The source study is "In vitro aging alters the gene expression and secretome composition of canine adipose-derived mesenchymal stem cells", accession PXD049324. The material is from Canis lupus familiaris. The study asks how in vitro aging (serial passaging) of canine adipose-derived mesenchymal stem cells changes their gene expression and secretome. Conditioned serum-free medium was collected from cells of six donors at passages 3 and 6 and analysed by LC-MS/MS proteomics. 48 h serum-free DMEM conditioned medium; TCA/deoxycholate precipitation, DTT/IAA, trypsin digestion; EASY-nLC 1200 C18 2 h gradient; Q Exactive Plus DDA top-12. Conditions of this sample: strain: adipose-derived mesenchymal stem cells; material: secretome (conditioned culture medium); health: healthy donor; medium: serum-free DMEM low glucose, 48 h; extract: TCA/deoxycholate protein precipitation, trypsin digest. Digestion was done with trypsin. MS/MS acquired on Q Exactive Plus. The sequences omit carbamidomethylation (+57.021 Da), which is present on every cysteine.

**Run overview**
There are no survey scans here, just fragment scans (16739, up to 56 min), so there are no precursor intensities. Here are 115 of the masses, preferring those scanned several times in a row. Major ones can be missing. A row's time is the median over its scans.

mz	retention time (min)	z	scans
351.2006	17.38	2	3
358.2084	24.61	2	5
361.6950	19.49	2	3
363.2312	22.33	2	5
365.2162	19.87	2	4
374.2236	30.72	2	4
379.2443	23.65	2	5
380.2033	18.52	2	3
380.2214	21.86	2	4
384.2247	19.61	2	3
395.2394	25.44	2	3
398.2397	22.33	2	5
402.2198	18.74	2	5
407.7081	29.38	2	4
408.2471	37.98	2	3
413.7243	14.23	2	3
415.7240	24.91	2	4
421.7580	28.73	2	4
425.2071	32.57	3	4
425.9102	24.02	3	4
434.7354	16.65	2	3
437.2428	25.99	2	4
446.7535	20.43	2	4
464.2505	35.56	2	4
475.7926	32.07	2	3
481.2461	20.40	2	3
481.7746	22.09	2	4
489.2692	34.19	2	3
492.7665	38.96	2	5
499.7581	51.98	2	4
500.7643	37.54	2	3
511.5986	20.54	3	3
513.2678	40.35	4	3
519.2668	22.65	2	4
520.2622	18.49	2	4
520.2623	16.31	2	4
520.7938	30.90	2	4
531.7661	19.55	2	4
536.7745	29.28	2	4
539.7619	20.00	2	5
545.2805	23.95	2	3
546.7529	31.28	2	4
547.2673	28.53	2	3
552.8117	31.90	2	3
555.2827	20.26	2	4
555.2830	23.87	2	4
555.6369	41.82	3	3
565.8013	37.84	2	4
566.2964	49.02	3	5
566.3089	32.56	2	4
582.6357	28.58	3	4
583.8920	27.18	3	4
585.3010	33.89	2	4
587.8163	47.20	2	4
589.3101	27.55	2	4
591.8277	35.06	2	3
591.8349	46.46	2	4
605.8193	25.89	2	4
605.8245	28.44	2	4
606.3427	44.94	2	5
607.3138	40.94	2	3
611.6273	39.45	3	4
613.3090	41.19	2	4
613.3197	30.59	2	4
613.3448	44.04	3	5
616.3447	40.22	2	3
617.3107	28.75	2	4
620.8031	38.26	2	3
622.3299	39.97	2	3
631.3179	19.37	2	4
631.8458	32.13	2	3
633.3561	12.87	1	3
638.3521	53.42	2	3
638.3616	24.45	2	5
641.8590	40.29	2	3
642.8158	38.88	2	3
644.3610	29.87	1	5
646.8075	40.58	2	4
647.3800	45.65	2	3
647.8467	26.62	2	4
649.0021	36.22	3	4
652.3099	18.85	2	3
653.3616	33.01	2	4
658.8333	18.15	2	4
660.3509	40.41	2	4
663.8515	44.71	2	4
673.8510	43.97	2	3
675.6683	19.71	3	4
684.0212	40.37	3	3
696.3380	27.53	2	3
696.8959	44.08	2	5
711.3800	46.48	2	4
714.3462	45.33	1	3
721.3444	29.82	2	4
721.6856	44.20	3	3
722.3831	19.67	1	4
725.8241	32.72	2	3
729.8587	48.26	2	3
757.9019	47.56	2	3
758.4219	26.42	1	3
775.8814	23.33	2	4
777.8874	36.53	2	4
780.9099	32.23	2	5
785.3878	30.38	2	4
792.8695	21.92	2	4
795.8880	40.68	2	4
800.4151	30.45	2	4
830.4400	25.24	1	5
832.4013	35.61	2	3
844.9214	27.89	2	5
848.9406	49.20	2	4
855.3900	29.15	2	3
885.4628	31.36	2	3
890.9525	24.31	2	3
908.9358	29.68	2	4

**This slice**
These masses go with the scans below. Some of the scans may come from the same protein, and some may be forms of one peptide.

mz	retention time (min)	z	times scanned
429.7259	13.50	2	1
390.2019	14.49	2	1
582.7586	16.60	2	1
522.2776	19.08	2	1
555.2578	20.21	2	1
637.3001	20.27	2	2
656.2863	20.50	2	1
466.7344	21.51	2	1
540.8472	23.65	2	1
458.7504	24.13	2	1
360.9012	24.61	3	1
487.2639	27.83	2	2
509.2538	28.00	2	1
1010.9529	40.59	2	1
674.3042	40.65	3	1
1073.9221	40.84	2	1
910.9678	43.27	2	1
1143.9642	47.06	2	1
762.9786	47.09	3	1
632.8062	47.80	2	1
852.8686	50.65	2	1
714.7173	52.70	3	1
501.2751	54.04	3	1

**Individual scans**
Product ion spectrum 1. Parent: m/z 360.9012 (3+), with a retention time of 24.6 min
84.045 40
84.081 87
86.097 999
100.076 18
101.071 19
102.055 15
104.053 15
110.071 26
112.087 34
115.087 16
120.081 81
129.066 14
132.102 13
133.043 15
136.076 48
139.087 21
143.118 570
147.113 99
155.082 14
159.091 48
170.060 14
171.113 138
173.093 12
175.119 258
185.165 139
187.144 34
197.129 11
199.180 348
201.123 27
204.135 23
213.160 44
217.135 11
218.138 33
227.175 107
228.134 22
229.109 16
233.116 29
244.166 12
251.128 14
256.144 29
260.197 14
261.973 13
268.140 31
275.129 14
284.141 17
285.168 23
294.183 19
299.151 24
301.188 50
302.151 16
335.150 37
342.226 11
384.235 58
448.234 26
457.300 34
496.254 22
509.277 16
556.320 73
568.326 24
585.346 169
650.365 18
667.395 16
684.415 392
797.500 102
Top candidate: AVIIVQRPGK
Estimated probability: 0.50
Close rivals: AVLIVQRPGK [0.50]
What each peak is for the first candidate: 86.097 -> imm. L/I, 143.118 -> a2, 684.415 -> y6, 199.180 -> internal II-CO, 585.346 -> y5, 185.165 -> internal VI-CO, 171.113 -> b2, 227.175 -> internal II, 797.500 -> y7, 147.113 -> y1, 84.081 -> imm. K-NH3, 384.235 -> internal VQR, 301.188 -> y3, 213.160 -> internal VI, 84.045 -> imm. Q-NH3, 112.087 -> imm. R-NH3, 568.326 -> y5-NH3, 285.168 -> internal QR, 204.135 -> y2, 228.134 -> internal VQ, 101.071 -> imm. Q, 667.395 -> y6-NH3, 155.082 -> internal PG

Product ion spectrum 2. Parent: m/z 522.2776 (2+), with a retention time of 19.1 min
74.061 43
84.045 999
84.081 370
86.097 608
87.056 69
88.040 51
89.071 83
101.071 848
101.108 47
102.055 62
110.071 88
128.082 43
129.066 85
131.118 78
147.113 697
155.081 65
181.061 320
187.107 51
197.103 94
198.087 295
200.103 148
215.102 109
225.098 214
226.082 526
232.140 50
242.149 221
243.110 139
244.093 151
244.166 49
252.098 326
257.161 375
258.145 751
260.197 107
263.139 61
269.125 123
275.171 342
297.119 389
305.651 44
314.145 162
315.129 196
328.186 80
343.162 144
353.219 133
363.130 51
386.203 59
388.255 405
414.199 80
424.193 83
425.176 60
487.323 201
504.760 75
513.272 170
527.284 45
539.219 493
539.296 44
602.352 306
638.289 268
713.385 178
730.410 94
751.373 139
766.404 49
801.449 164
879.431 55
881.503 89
Top candidate: QNAQDVLQK
Estimated probability: 0.99
Close rivals: none
What each peak is: 84.045 -> imm. Q-NH3, 101.071 -> a1, 258.145 -> y2-NH3, 147.113 -> y1, 86.097 -> imm. L/I, 226.082 -> b2-NH3, 539.219 -> b5-H2O, 388.255 -> y3, 297.119 -> b3-NH3, 257.161 -> y2-H2O, 84.081 -> imm. K-NH3, 275.171 -> y2, 602.352 -> y5, 638.289 -> b6-H2O, 242.149 -> internal LQ, 225.098 -> b2-H2O, 487.323 -> y4, 315.129 -> internal AQD, 713.385 -> y6-NH3, 513.272 -> precursor-H2O²⁺, 801.449 -> y7, 314.145 -> b3, 244.093 -> internal QD, 200.103 -> internal AQ, 343.162 -> internal QDV, 751.373 -> b7-H2O, 243.110 -> b2, 215.102 -> internal DV, 730.410 -> y6, 424.193 -> b4-H2O, 328.186 -> internal DVL, 414.199 -> internal AQDV, 87.056 -> imm. N, 425.176 -> b4-NH3, 879.431 -> b8-H2O, 88.040 -> imm. D, 187.107 -> internal DV-CO, 244.166 -> y4²⁺, 101.108 -> imm. K

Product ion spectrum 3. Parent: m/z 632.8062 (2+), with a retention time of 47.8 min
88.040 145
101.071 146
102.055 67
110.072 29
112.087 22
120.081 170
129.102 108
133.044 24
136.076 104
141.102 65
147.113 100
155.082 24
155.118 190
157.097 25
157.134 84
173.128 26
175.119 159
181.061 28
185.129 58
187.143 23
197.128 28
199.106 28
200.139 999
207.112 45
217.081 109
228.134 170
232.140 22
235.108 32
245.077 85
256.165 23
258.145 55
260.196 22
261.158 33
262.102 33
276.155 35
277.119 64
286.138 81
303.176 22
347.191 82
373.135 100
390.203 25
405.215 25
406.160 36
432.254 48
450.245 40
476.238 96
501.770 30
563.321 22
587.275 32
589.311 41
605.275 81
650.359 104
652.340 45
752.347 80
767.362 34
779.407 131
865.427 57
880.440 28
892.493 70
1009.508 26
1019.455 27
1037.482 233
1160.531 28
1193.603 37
Top candidate: NIGDLFEEAEK
Estimated probability: 0.99
Close rivals: none
What each peak is: 200.139 -> a2, 1037.482 -> y9, 120.081 -> imm. F, 228.134 -> b2, 88.040 -> imm. D, 129.102 -> y1-H2O, 147.113 -> y1, 476.238 -> y4, 347.191 -> y3, 605.275 -> y5, 286.138 -> internal IGD, 752.347 -> y6, 102.055 -> imm. E, 277.119 -> internal FE, 865.427 -> y7, 258.145 -> y2-H2O, 406.160 -> internal FEE, 276.155 -> y2, 261.158 -> internal LF, 587.275 -> y5-H2O, 1019.455 -> y9-H2O, 390.203 -> internal LFE

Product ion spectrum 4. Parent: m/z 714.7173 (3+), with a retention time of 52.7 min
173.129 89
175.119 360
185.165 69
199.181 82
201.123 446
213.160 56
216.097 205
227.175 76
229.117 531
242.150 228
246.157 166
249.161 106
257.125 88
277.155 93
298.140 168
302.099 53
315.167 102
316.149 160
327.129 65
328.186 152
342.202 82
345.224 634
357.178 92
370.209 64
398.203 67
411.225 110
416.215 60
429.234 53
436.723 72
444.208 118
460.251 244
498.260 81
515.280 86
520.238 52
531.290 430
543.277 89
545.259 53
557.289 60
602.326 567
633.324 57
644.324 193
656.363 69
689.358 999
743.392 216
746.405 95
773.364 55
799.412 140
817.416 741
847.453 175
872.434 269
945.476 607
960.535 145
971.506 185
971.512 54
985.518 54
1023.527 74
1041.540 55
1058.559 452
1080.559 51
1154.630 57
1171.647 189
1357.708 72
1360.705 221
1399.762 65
Top candidate: VESLSQVEVILQQSAADVAR
Estimated probability: 0.99
Close rivals: none
What each peak is: 689.358 -> y7, 817.416 -> y8, 345.224 -> y3, 945.476 -> y9, 602.326 -> y6, 229.117 -> b2, 1058.559 -> y10, 201.123 -> a2, 531.290 -> y5, 175.119 -> y1, 872.434 -> b8, 460.251 -> y4, 242.150 -> internal LQ, 743.392 -> b7, 216.097 -> internal SQ, 644.324 -> b6, 1171.647 -> y11, 971.506 -> b9, 298.140 -> b3-H2O, 246.157 -> y2, 316.149 -> b3, 328.186 -> internal VEV, 799.412 -> y8-H2O, 444.208 -> internal SQVE, 411.225 -> b4-H2O, 315.167 -> internal SQV, 357.178 -> internal QVE, 257.125 -> internal QQ, 199.181 -> internal IL-CO, 342.202 -> internal EVI, 498.260 -> b5-H2O, 227.175 -> internal IL, 185.165 -> internal VI-CO, 1399.762 -> y13, 370.209 -> internal LQQ, 416.215 -> internal SLSQ, 1154.630 -> y11-NH3, 213.160 -> internal VI, 1041.540 -> y10-NH3, 429.234 -> b4

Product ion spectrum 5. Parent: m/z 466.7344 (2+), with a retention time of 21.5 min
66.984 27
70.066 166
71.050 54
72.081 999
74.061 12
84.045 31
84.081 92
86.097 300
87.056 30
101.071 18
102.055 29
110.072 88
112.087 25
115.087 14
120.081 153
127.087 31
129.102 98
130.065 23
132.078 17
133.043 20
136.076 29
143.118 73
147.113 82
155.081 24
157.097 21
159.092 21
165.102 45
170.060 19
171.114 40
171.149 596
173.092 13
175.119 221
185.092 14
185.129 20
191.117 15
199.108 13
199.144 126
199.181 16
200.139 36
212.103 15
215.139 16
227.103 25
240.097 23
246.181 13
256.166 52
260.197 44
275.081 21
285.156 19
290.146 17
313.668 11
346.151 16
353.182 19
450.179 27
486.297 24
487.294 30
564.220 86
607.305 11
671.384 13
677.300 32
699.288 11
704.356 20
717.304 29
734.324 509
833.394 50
Top candidate: VVGLNCDR
Estimated probability: 0.99
Close rivals: none
What each peak is: 72.081 -> imm. V, 171.149 -> a2, 734.324 -> y6, 86.097 -> imm. L/I, 175.119 -> y1, 199.144 -> b2, 129.102 -> internal VG-CO, 564.220 -> y4, 143.118 -> internal GL-CO, 256.166 -> b3, 833.394 -> y7, 171.114 -> internal GL, 677.300 -> y5, 87.056 -> imm. N, 717.304 -> y6-NH3, 450.179 -> y3, 112.087 -> imm. R-NH3, 157.097 -> internal VG, 275.081 -> internal NC, 133.043 -> imm. C(cam), 285.156 -> internal GLN, 290.146 -> y2

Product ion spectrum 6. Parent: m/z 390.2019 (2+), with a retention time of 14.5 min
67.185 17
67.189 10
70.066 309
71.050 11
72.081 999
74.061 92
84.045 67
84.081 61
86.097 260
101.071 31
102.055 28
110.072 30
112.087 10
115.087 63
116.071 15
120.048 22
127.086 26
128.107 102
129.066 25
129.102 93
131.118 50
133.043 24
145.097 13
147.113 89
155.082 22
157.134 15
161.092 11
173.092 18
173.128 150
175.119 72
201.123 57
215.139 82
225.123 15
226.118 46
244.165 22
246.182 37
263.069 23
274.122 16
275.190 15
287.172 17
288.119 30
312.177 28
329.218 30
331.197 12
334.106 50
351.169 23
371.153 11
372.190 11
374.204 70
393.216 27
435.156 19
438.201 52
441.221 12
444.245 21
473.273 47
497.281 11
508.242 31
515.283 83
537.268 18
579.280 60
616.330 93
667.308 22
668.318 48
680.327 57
Top candidate: VTADM[+15.9949]VK
Estimated probability: 0.99
Close rivals: none
What each peak is: 72.081 -> imm. V, 173.128 -> a2, 129.102 -> y1-H2O, 616.330 -> y6-CH4SO, 74.061 -> imm. T, 147.113 -> y1, 515.283 -> y5-CH4SO, 84.081 -> imm. K-NH3, 579.280 -> y5, 680.327 -> y6, 201.123 -> b2, 334.106 -> internal ADM[+15.9949], 246.182 -> y2, 508.242 -> y4, 329.218 -> y3-CH4SO, 288.119 -> internal TAD, 393.216 -> y3, 244.165 -> a3, 444.245 -> y4-CH4SO, 435.156 -> internal TADM[+15.9949]

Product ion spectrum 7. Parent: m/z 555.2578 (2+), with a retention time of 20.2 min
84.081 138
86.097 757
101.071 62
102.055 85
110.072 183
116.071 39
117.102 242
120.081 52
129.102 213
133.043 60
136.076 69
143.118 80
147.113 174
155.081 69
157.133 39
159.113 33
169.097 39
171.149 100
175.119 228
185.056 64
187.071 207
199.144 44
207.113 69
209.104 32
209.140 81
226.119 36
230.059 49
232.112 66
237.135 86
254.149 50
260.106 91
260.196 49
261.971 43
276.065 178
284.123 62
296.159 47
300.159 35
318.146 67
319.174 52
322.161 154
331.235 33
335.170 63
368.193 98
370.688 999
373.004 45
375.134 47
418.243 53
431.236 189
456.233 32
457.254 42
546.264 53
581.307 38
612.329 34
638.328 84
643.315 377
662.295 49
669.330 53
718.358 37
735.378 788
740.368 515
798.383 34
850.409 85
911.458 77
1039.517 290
Top candidate: VCDPGYVGSR
Estimated probability: 0.99
Close rivals: none
What each peak is: 735.378 -> y7, 175.119 -> y1, 368.193 -> y7²⁺, 260.106 -> b2, 850.409 -> y8, 638.328 -> y6, 136.076 -> imm. Y, 318.146 -> internal PGY, 232.112 -> a2, 133.043 -> imm. C(cam), 418.243 -> y4, 319.174 -> y3, 375.134 -> b3, 581.307 -> y5, 718.358 -> y7-NH3

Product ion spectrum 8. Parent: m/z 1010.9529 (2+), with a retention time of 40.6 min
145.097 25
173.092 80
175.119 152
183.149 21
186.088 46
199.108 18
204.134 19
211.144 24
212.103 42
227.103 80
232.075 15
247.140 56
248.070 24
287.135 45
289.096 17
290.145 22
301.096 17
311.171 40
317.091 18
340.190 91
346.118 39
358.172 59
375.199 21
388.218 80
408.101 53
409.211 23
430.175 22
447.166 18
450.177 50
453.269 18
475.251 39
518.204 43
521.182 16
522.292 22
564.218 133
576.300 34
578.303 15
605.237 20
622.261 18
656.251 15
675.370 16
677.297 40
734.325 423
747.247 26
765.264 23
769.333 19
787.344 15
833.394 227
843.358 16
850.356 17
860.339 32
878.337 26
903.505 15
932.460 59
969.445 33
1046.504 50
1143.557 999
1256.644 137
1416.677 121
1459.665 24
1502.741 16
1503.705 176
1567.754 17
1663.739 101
Relative to scan 5, the neutral mass is about 1088.44 Da heavier. The peaks in common include scan 5's y1, y2, y3, y4, y5, y6 and y7.
Top candidate: ATGQCSCLPNVVGLNCDR
Estimated probability: 0.99
Close rivals: none
What each peak is: 1143.557 -> y10, 734.325 -> y6, 833.394 -> y7, 1503.705 -> y13, 175.119 -> y1, 1256.644 -> y11, 564.218 -> y4, 1416.677 -> y12, 1663.739 -> y14, 173.092 -> b2, 932.460 -> y8, 358.172 -> b4, 408.101 -> internal CSC, 450.177 -> y3, 1046.504 -> y9, 186.088 -> internal GQ, 287.135 -> internal TGQ, 518.204 -> b5, 212.103 -> b3-H2O, 677.297 -> y5, 311.171 -> internal PNV, 346.118 -> internal GQC, 860.339 -> b8-H2O, 747.247 -> b7-H2O, 145.097 -> a2, 248.070 -> internal CS, 765.264 -> b7, 290.145 -> y2, 605.237 -> b6, 447.166 -> internal TGQC, 289.096 -> internal QC, 521.182 -> internal CSCL
Apparently also in the isolation window: IPEISIQDM[+15.9949]TAQVTSPSGK, charge 2, m/z 1009.51; its peaks: 204.134 -> y2, 211.144 -> b2, 388.218 -> y4, 453.269 -> b4, 475.251 -> y5, 576.300 -> y6, 675.370 -> y7

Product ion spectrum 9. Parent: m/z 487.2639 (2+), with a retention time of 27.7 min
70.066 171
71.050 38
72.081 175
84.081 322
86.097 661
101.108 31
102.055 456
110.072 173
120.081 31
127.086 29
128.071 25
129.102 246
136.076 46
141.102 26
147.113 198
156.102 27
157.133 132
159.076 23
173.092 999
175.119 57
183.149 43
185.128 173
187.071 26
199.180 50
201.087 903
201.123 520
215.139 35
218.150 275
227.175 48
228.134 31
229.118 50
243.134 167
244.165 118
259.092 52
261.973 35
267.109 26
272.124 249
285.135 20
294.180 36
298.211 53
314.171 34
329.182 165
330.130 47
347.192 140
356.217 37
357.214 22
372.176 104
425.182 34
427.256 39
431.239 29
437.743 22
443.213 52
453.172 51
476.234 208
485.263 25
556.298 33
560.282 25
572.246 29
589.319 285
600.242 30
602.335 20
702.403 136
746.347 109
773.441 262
Top candidate: AEALLEEAK
Estimated probability: 0.99
Close rivals: none
What each peak is: 173.092 -> a2, 201.087 -> b2, 86.097 -> imm. L/I, 201.123 -> y2-NH3, 102.055 -> imm. E, 84.081 -> imm. K-NH3, 589.319 -> y5, 218.150 -> y2, 773.441 -> y7, 272.124 -> b3, 129.102 -> y1-H2O, 476.234 -> y4, 147.113 -> y1, 185.128 -> internal AL, 243.134 -> internal LE, 329.182 -> y3-H2O, 347.192 -> y3, 702.403 -> y6, 157.133 -> internal AL-CO, 372.176 -> internal LEE, 298.211 -> internal ALL, 259.092 -> internal EE, 443.213 -> internal LEEA, 199.180 -> internal LL-CO, 227.175 -> internal LL, 330.130 -> internal EEA, 427.256 -> internal EALL, 356.217 -> internal LLE, 215.139 -> internal LE-CO, 314.171 -> internal EAL, 101.108 -> imm. K, 485.263 -> internal LLEE

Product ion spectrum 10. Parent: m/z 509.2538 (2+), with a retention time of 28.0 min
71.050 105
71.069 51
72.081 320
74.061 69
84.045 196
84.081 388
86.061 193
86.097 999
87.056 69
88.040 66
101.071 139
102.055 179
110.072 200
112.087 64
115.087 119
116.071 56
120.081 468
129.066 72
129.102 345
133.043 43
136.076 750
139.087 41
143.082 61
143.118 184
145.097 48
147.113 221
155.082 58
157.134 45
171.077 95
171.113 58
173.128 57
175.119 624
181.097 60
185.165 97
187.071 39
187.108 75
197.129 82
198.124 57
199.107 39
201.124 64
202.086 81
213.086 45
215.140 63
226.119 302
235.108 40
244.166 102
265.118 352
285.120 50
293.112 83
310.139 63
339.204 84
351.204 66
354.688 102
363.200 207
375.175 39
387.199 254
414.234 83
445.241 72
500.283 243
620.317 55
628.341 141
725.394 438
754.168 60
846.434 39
Top candidate: YEPQLPDR
Estimated probability: 0.95
Close rivals: none
What each peak is: 86.097 -> imm. L/I, 136.076 -> imm. Y, 175.119 -> y1, 725.394 -> y6, 265.118 -> a2, 226.119 -> internal PQ, 387.199 -> y3, 500.283 -> y4, 363.200 -> y6²⁺, 84.045 -> imm. E-H2O, 102.055 -> imm. E, 628.341 -> y5, 101.071 -> imm. Q, 354.688 -> y6-NH3²⁺, 339.204 -> internal PQL, 293.112 -> b2, 88.040 -> imm. D, 112.087 -> imm. R-NH3, 198.124 -> internal PQ-CO, 213.086 -> internal PD

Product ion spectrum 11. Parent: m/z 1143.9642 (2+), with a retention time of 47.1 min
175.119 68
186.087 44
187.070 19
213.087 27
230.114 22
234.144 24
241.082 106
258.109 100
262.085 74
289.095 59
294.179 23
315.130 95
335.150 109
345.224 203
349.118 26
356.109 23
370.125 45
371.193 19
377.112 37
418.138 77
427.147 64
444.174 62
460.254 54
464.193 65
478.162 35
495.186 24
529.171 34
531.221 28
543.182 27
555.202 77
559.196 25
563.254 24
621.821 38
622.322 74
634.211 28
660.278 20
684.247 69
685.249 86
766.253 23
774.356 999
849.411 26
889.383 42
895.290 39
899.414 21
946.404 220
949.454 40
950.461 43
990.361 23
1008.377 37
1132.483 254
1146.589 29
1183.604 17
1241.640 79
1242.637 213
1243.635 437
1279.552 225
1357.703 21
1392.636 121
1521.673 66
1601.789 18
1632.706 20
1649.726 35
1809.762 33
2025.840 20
Top candidate: TCSECQELFWGDPNVECR
Estimated probability: 0.99
Close rivals: none
What each peak is: 774.356 -> y6, 1132.483 -> y9, 1279.552 -> y10, 946.404 -> y8, 1392.636 -> y11, 335.150 -> y2, 258.109 -> internal QE, 418.138 -> internal ECQ, 262.085 -> b2, 175.119 -> y1, 1521.673 -> y12, 464.193 -> y3, 289.095 -> internal CQ, 889.383 -> y7, 895.290 -> b7, 1008.377 -> b8, 377.112 -> internal CSE, 1649.726 -> y13, 478.162 -> b4, 1809.762 -> y14, 531.221 -> internal CQEL, 213.087 -> internal DP, 349.118 -> b3, 563.254 -> y4, 766.253 -> b6, 990.361 -> b8-H2O, 230.114 -> internal QE-CO, 2025.840 -> y16, 660.278 -> y5-NH3, 1632.706 -> y13-NH3, 371.193 -> internal QEL

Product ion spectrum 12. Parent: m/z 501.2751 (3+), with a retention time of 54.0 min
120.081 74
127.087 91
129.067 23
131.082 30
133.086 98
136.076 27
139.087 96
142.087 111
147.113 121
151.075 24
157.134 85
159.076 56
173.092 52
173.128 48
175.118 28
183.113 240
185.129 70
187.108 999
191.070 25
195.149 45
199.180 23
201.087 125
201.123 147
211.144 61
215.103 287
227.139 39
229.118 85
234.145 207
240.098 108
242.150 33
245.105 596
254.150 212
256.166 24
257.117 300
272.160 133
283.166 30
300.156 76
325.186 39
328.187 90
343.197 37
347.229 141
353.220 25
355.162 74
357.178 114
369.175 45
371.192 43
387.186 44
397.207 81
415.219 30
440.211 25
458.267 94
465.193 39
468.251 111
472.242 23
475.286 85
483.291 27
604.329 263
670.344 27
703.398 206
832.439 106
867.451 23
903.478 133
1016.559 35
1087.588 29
Top candidate: DVLSALAEVEQLSK
Estimated probability: 0.99
Close rivals: none
What each peak is: 187.108 -> a2, 215.103 -> b2, 604.329 -> y5, 183.113 -> internal LS-H2O, 254.150 -> internal LSA-H2O, 234.145 -> y2, 703.398 -> y6, 201.123 -> internal LS, 347.229 -> y3, 903.478 -> y8, 272.160 -> internal LSA, 201.087 -> internal AE, 147.113 -> y1, 357.178 -> internal VEQ, 832.439 -> y7, 328.187 -> b3, 157.134 -> internal AL-CO, 475.286 -> y4, 229.118 -> internal EV, 397.207 -> b4-H2O, 300.156 -> internal AEV, 185.129 -> internal AL, 159.076 -> internal SA, 173.092 -> internal AE-CO, 173.128 -> internal LS-CO, 371.192 -> internal EQL, 343.197 -> y6-H2O²⁺, 1016.559 -> y9, 242.150 -> internal QL, 415.219 -> b4, 131.082 -> internal SA-CO, 256.166 -> internal ALA

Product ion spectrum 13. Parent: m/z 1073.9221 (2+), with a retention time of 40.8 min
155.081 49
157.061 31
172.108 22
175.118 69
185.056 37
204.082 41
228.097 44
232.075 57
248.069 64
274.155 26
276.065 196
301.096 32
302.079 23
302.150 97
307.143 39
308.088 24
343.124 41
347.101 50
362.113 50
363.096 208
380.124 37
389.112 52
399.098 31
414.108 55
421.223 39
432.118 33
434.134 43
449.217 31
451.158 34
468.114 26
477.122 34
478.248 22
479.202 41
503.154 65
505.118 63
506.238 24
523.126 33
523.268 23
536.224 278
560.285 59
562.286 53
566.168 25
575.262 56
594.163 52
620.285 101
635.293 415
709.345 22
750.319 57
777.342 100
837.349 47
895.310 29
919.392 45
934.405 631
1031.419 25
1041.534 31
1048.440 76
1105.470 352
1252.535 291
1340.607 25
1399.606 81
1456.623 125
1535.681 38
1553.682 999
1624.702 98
Top candidate: CDSCAPGFFGNPSDVGGSCR
Estimated probability: 0.99
Close rivals: none
What each peak is: 1553.682 -> y15, 934.405 -> y9, 635.293 -> y6, 1105.470 -> y11, 1252.535 -> y12, 536.224 -> y5, 363.096 -> b3, 276.065 -> b2, 1456.623 -> y14, 620.285 -> internal PGFFGN, 777.342 -> y15²⁺, 1624.702 -> y16, 302.150 -> internal PGF, 1399.606 -> y13, 1048.440 -> y10, 175.118 -> y1, 248.069 -> a2, 505.118 -> b4-H2O, 232.075 -> internal CA, 750.319 -> y7, 594.163 -> b5, 362.113 -> internal GGSC, 155.081 -> internal PG, 837.349 -> y8, 434.134 -> internal DSCA, 204.082 -> internal CA-CO, 479.202 -> y4, 523.126 -> b4, 449.217 -> internal PGFF, 895.310 -> b8, 1031.419 -> y10-NH3, 566.168 -> a5, 506.238 -> internal PGFFG

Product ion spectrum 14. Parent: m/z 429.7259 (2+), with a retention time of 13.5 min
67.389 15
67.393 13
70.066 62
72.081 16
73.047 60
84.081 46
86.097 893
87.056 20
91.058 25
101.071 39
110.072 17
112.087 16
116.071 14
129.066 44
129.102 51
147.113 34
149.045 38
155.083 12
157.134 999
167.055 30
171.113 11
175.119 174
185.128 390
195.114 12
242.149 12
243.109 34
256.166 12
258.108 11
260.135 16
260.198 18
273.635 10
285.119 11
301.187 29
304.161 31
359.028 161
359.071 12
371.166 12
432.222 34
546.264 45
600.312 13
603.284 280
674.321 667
Top candidate: AIGNAQER
Estimated probability: 0.35
Close rivals: another sequence or form [0.65]
What each peak is: 157.134 -> a2, 86.097 -> imm. L/I, 674.321 -> y6, 185.128 -> b2, 175.119 -> y1, 101.071 -> imm. Q, 432.222 -> y3, 243.109 -> internal GNA, 304.161 -> y2, 87.056 -> imm. N, 112.087 -> imm. R-NH3, 371.166 -> internal GNAQ, 242.149 -> b3, 171.113 -> internal IG, 258.108 -> internal QE

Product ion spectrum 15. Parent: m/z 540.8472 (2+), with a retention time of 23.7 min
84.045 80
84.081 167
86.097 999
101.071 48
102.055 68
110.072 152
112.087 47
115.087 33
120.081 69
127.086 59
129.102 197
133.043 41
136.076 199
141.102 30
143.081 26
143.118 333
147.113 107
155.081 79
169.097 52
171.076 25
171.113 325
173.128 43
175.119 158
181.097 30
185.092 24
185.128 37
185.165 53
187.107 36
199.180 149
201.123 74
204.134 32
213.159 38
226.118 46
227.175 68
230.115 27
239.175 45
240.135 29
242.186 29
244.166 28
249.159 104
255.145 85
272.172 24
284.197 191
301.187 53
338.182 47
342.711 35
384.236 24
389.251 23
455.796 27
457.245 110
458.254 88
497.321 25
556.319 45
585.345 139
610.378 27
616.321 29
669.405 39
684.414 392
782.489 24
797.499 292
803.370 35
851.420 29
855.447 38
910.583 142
Top candidate: AVIIVQRPGK
Estimated probability: 0.50
Close rivals: AVLIVQRPGK [0.50]
What each peak is for the first candidate: 86.097 -> imm. L/I, 684.414 -> y6, 143.118 -> a2, 171.113 -> b2, 797.499 -> y7, 129.102 -> y1-H2O, 284.197 -> b3, 84.081 -> imm. K-NH3, 199.180 -> internal II-CO, 910.583 -> y8, 585.345 -> y5, 147.113 -> y1, 84.045 -> imm. Q-NH3, 155.081 -> internal PG, 227.175 -> internal II, 127.086 -> internal PG-CO, 301.187 -> y3, 185.165 -> internal VI-CO, 101.071 -> imm. Q, 112.087 -> imm. R-NH3, 213.159 -> internal VI, 187.107 -> y2-NH3, 342.711 -> y6²⁺, 204.134 -> y2, 455.796 -> y8²⁺, 497.321 -> internal IVQR, 384.236 -> internal VQR

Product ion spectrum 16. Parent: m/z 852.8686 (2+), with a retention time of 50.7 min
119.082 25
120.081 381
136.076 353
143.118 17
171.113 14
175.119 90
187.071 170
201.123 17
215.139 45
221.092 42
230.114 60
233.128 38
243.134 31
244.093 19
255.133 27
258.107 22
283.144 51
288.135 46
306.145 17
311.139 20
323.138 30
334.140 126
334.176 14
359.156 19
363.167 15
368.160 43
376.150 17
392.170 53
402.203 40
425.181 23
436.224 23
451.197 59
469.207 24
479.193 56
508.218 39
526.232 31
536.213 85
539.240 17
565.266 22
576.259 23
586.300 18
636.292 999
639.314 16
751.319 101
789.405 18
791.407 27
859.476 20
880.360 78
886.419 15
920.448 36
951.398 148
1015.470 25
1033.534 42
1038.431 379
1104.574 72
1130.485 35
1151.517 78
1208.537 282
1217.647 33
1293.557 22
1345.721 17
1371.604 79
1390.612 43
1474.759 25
Top candidate: EGFYGLSAEDPFGCR
Estimated probability: 0.99
Close rivals: none
What each peak is: 636.292 -> y5, 120.081 -> imm. F, 1038.431 -> y9, 136.076 -> imm. Y, 1208.537 -> y11, 187.071 -> b2, 951.398 -> y8, 334.140 -> b3, 751.319 -> y6, 175.119 -> y1, 536.213 -> b5-H2O, 1371.604 -> y12, 880.360 -> y7, 1151.517 -> y10, 479.193 -> b4-H2O, 392.170 -> y3, 283.144 -> internal FY-CO, 368.160 -> internal GFY, 221.092 -> internal YG, 425.181 -> internal GFYG, 576.259 -> y10²⁺, 311.139 -> internal FY, 306.145 -> a3, 143.118 -> internal GL-CO, 539.240 -> y4, 201.123 -> internal LS, 171.113 -> internal GL, 334.176 -> internal YGL

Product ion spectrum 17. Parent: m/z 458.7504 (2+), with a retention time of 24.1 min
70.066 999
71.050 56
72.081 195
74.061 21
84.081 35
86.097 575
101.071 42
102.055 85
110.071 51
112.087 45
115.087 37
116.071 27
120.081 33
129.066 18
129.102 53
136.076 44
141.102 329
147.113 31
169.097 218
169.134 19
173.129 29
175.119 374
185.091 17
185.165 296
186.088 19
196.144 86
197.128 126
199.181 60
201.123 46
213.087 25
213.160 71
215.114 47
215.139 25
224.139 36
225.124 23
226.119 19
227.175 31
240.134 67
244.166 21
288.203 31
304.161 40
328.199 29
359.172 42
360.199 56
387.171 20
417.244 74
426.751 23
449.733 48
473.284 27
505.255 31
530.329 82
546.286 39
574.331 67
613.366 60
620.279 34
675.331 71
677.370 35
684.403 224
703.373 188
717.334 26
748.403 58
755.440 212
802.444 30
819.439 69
Top candidate: PAAM[+15.9949]LIER
Estimated probability: 0.99
Close rivals: none
What each peak is: 70.066 -> imm. P, 86.097 -> imm. L/I, 175.119 -> y1, 141.102 -> a2, 684.403 -> y6-CH4SO, 169.097 -> b2, 755.440 -> y7-CH4SO, 102.055 -> imm. E, 530.329 -> y4, 417.244 -> y3, 819.439 -> y7, 240.134 -> b3, 613.366 -> y5-CH4SO, 199.181 -> internal LI-CO, 748.403 -> y6, 112.087 -> imm. R-NH3, 359.172 -> a4, 304.161 -> y2, 677.370 -> y5, 227.175 -> internal LI, 426.751 -> precursor-CH4SO²⁺, 387.171 -> b4

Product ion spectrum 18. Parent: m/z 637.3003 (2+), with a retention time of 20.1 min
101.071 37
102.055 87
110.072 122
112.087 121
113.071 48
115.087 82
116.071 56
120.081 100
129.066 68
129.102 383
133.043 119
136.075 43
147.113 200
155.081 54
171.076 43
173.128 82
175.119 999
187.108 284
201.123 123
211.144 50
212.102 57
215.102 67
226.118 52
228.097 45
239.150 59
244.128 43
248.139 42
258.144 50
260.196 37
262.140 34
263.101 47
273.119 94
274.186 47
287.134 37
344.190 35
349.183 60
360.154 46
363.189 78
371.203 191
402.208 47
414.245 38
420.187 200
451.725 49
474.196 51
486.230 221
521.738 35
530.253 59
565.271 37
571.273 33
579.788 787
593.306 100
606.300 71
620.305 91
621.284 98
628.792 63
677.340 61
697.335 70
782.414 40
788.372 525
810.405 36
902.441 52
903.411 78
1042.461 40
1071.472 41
Top candidate: DVRDPNLCER
Estimated probability: 0.99
Close rivals: none
What each peak is: 175.119 -> y1, 579.788 -> y9²⁺, 788.372 -> y6, 187.108 -> a2, 486.230 -> b4, 371.203 -> b3, 112.087 -> imm. R-NH3, 133.043 -> imm. C(cam), 102.055 -> imm. E, 215.102 -> b2, 628.792 -> precursor-NH3²⁺, 530.253 -> y8²⁺, 212.102 -> internal PN, 782.414 -> a7, 287.134 -> y2-NH3, 565.271 -> b5-H2O, 810.405 -> b7, 521.738 -> y8-NH3²⁺, 571.273 -> y9-NH3²⁺

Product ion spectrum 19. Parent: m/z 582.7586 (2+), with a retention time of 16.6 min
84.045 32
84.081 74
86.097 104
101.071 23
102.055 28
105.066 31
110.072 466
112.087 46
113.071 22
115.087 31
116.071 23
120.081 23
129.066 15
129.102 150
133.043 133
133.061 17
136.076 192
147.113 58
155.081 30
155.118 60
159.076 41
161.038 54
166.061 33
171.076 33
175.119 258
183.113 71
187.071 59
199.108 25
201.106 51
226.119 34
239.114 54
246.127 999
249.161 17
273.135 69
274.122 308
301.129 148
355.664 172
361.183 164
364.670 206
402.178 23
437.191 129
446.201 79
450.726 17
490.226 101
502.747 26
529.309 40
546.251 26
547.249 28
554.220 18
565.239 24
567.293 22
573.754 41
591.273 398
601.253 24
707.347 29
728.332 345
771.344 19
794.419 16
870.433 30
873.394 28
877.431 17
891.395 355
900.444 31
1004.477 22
Top candidate: CLYHTEGER
Estimated probability: 0.99
Close rivals: none
What each peak is: 246.127 -> a2, 110.072 -> imm. H, 591.273 -> y5, 891.395 -> y7, 728.332 -> y6, 274.122 -> b2, 175.119 -> y1, 364.670 -> y6²⁺, 136.076 -> imm. Y, 355.664 -> y6-H2O²⁺, 361.183 -> y3, 301.129 -> internal YH, 133.043 -> a1, 86.097 -> imm. L/I, 490.226 -> y4, 446.201 -> y7²⁺, 273.135 -> internal YH-CO, 187.071 -> internal EG, 239.114 -> internal HT, 112.087 -> imm. R-NH3, 159.076 -> internal EG-CO, 573.754 -> precursor-H2O²⁺, 84.045 -> imm. E-H2O, 102.055 -> imm. E, 502.747 -> y8²⁺, 402.178 -> internal YHT, 1004.477 -> y8

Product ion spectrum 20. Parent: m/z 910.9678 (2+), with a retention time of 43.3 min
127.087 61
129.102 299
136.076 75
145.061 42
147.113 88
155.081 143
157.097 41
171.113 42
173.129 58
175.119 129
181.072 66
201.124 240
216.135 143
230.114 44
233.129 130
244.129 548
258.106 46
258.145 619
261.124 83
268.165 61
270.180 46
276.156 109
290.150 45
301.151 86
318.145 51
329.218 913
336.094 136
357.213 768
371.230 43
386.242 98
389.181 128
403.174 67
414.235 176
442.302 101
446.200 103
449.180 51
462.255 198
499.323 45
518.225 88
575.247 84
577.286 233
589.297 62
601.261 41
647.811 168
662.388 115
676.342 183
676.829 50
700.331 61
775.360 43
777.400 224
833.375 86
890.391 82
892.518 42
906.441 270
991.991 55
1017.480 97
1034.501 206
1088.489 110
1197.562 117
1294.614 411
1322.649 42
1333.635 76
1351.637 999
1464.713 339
Top candidate: ISGVIGPYQETVDSVEK
Estimated probability: 0.99
Close rivals: none
What each peak is: 1351.637 -> y12, 329.218 -> a4, 357.213 -> b4, 258.145 -> b3, 244.129 -> internal SGV, 1294.614 -> y11, 1464.713 -> y13, 129.102 -> y1-H2O, 906.441 -> y8, 201.124 -> b2, 577.286 -> y5, 777.400 -> y7, 1034.501 -> y9, 462.255 -> y4, 647.811 -> y11²⁺, 155.081 -> internal GP, 233.129 -> internal PY-CO, 389.181 -> internal PYQ, 1197.562 -> y10, 276.156 -> y2, 446.200 -> internal GPYQ, 1017.480 -> y9-NH3, 518.225 -> internal PYQE, 147.113 -> y1, 261.124 -> internal PY, 1333.635 -> y12-H2O, 136.076 -> imm. Y, 127.087 -> internal GP-CO, 268.165 -> internal IGP, 173.129 -> a2, 318.145 -> internal GPY, 270.180 -> internal GVI, 258.106 -> internal QE, 230.114 -> internal QE-CO, 145.061 -> internal SG, 171.113 -> internal IG, 157.097 -> internal GV

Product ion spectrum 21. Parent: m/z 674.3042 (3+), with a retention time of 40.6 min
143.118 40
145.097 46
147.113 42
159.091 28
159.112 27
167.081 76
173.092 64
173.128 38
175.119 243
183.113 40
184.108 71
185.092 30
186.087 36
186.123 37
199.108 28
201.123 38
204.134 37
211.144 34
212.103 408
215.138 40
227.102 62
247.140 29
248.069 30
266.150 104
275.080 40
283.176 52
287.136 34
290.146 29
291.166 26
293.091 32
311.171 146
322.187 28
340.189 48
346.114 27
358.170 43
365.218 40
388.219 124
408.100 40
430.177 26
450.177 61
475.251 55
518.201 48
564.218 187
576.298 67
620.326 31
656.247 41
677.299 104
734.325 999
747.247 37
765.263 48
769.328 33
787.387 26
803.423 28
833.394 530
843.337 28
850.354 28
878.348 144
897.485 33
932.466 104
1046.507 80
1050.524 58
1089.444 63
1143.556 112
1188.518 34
The same neutral mass as scan 8, at another charge and at about the same time. The peaks in common include scan 8's y3, y4, y5, y6, y7, y8, y9 and y10.
Top candidate: ATGQCSCLPNVVGLNCDR
Estimated probability: 0.99
Close rivals: none
What each peak is: 734.325 -> y6, 833.394 -> y7, 212.103 -> b3-H2O, 175.119 -> y1, 564.218 -> y4, 311.171 -> internal PNV, 878.348 -> b8, 1143.556 -> y10, 932.466 -> y8, 677.299 -> y5, 1046.507 -> y9, 173.092 -> b2, 1089.444 -> b10, 450.177 -> y3, 518.201 -> b5, 765.263 -> b7, 145.097 -> a2, 358.170 -> b4, 275.080 -> internal NC, 408.100 -> internal CSC, 747.247 -> b7-H2O, 186.087 -> internal GQ, 287.136 -> internal TGQ, 1188.518 -> b11, 248.069 -> internal CS, 290.146 -> y2, 850.354 -> a8
Apparently also in the isolation window: IPEISIQDM[+15.9949]TAQVTSPSGK, charge 3, m/z 673.34; its peaks: 147.113 -> y1, 204.134 -> y2, 211.144 -> b2, 291.166 -> y3, 340.189 -> b3, 388.219 -> y4, 475.251 -> y5, 576.298 -> y6, 803.423 -> y8

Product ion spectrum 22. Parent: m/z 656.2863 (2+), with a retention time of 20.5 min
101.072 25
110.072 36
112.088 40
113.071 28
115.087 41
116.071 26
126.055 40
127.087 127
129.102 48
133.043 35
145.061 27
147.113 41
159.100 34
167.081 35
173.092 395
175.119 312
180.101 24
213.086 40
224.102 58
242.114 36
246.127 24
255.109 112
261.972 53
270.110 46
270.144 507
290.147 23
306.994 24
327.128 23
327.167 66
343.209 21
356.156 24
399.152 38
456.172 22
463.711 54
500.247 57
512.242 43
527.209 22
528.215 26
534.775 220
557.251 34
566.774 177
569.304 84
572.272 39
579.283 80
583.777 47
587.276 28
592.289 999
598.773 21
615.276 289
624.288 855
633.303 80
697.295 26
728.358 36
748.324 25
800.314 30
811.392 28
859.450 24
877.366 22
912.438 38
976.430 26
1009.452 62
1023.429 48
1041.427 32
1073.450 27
Top candidate: DRVEDLM[+15.9949]M[+15.9949]DR
Estimated probability: 0.99
Close rivals: none
What each peak is: 624.288 -> precursor-CH4SO²⁺, 175.119 -> y1, 615.276 -> b5, 566.774 -> y9-CH4SO²⁺, 255.109 -> b2-NH3, 633.303 -> y5-CH4SO, 500.247 -> b4, 112.088 -> imm. R-NH3, 728.358 -> b6, 587.276 -> a5, 811.392 -> b7-CH4SO, 1073.450 -> b9-CH4SO, 697.295 -> y5, 290.147 -> y2, 598.773 -> y9²⁺, 343.209 -> a3

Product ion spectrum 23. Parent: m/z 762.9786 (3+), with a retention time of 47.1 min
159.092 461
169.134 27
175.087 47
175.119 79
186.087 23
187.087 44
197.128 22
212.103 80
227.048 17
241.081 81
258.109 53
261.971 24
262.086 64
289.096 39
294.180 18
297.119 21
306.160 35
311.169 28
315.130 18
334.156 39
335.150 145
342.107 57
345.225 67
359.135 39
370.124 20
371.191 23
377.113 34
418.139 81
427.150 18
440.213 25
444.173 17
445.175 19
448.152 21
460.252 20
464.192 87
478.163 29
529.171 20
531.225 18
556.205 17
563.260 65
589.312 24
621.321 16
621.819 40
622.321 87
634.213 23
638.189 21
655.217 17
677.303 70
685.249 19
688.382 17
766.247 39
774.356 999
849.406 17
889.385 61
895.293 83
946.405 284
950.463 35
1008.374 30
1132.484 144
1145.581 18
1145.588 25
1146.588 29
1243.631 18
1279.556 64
The same neutral mass as scan 11, in a different charge state and at about the same time. The peaks in common include scan 11's y2, y3, y4, y6, y7, y8, y9 and y10.
Top candidate: TCSECQELFWGDPNVECR
Estimated probability: 0.99
Close rivals: none
What each peak is: 774.356 -> y6, 159.092 -> imm. W, 946.405 -> y8, 335.150 -> y2, 1132.484 -> y9, 464.192 -> y3, 895.293 -> b7, 418.139 -> internal ECQ, 212.103 -> internal PN, 175.119 -> y1, 677.303 -> y5, 563.260 -> y4, 1279.556 -> y10, 262.086 -> b2, 889.385 -> y7, 258.109 -> internal QE, 766.247 -> b6, 289.096 -> internal CQ, 334.156 -> internal FW, 359.135 -> internal WGD, 306.160 -> internal FW-CO, 377.113 -> internal CSE, 1008.374 -> b8, 478.163 -> b4, 311.169 -> internal PNV, 440.213 -> internal PNVE, 371.191 -> internal QEL, 638.189 -> b5, 531.225 -> internal CQEL

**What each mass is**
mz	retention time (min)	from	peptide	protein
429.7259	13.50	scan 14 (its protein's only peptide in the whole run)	AIGNAQER (only a guess)	SHC4, if the peptide is right (rests on one peptide)
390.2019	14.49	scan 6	VTADM[+15.9949]VK	LAMB1
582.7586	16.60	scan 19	CLYHTEGER	LAMB1
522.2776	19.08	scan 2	QNAQDVLQK	LAMB1
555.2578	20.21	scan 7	VCDPGYVGSR	LAMB1
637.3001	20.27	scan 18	DVRDPNLCER	LAMB1
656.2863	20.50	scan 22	DRVEDLM[+15.9949]M[+15.9949]DR	LAMB1
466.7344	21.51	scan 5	VVGLNCDR	LAMB1
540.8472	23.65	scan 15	AVIIVQRPGK (I or L uncertain)	LAMB1
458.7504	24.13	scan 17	PAAM[+15.9949]LIER	LAMB1
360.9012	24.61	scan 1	AVIIVQRPGK (I or L uncertain)	LAMB1
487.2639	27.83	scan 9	AEALLEEAK	LAMB1
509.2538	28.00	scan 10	YEPQLPDR	LAMB1
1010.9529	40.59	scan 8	ATGQCSCLPNVVGLNCDR	LAMB1
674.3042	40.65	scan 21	ATGQCSCLPNVVGLNCDR	LAMB1
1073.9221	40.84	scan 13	CDSCAPGFFGNPSDVGGSCR	LAMB1
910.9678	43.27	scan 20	ISGVIGPYQETVDSVEK	LAMB1
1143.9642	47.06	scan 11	TCSECQELFWGDPNVECR	LAMB1
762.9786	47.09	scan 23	TCSECQELFWGDPNVECR	LAMB1
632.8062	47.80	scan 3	NIGDLFEEAEK	LAMB1
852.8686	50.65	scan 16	EGFYGLSAEDPFGCR	LAMB1
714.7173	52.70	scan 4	VESLSQVEVILQQSAADVAR	LAMB1
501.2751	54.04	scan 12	DVLSALAEVEQLSK	LAMB1

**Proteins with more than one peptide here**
- Scans 1, 2, 3, 4, 5, 6, 7, 8, 9, 10, 11, 12, 13, 15, 16, 17, 18, 19, 20, 21, 22 and 23: 19 peptides of Laminin subunit beta-1 (LAMB1, A0A8C0PGS7). These scans cover residues 256-263, 499-508, 553-567, 757-764, 768-777, 1086-1115, 1141-1149, 1191-1208, 1254-1271, 1350-1366, 1386-1396, 1495-1504, 1591-1604, 1618-1626, 1692-1720 and 1731-1737 of its 1927 residues.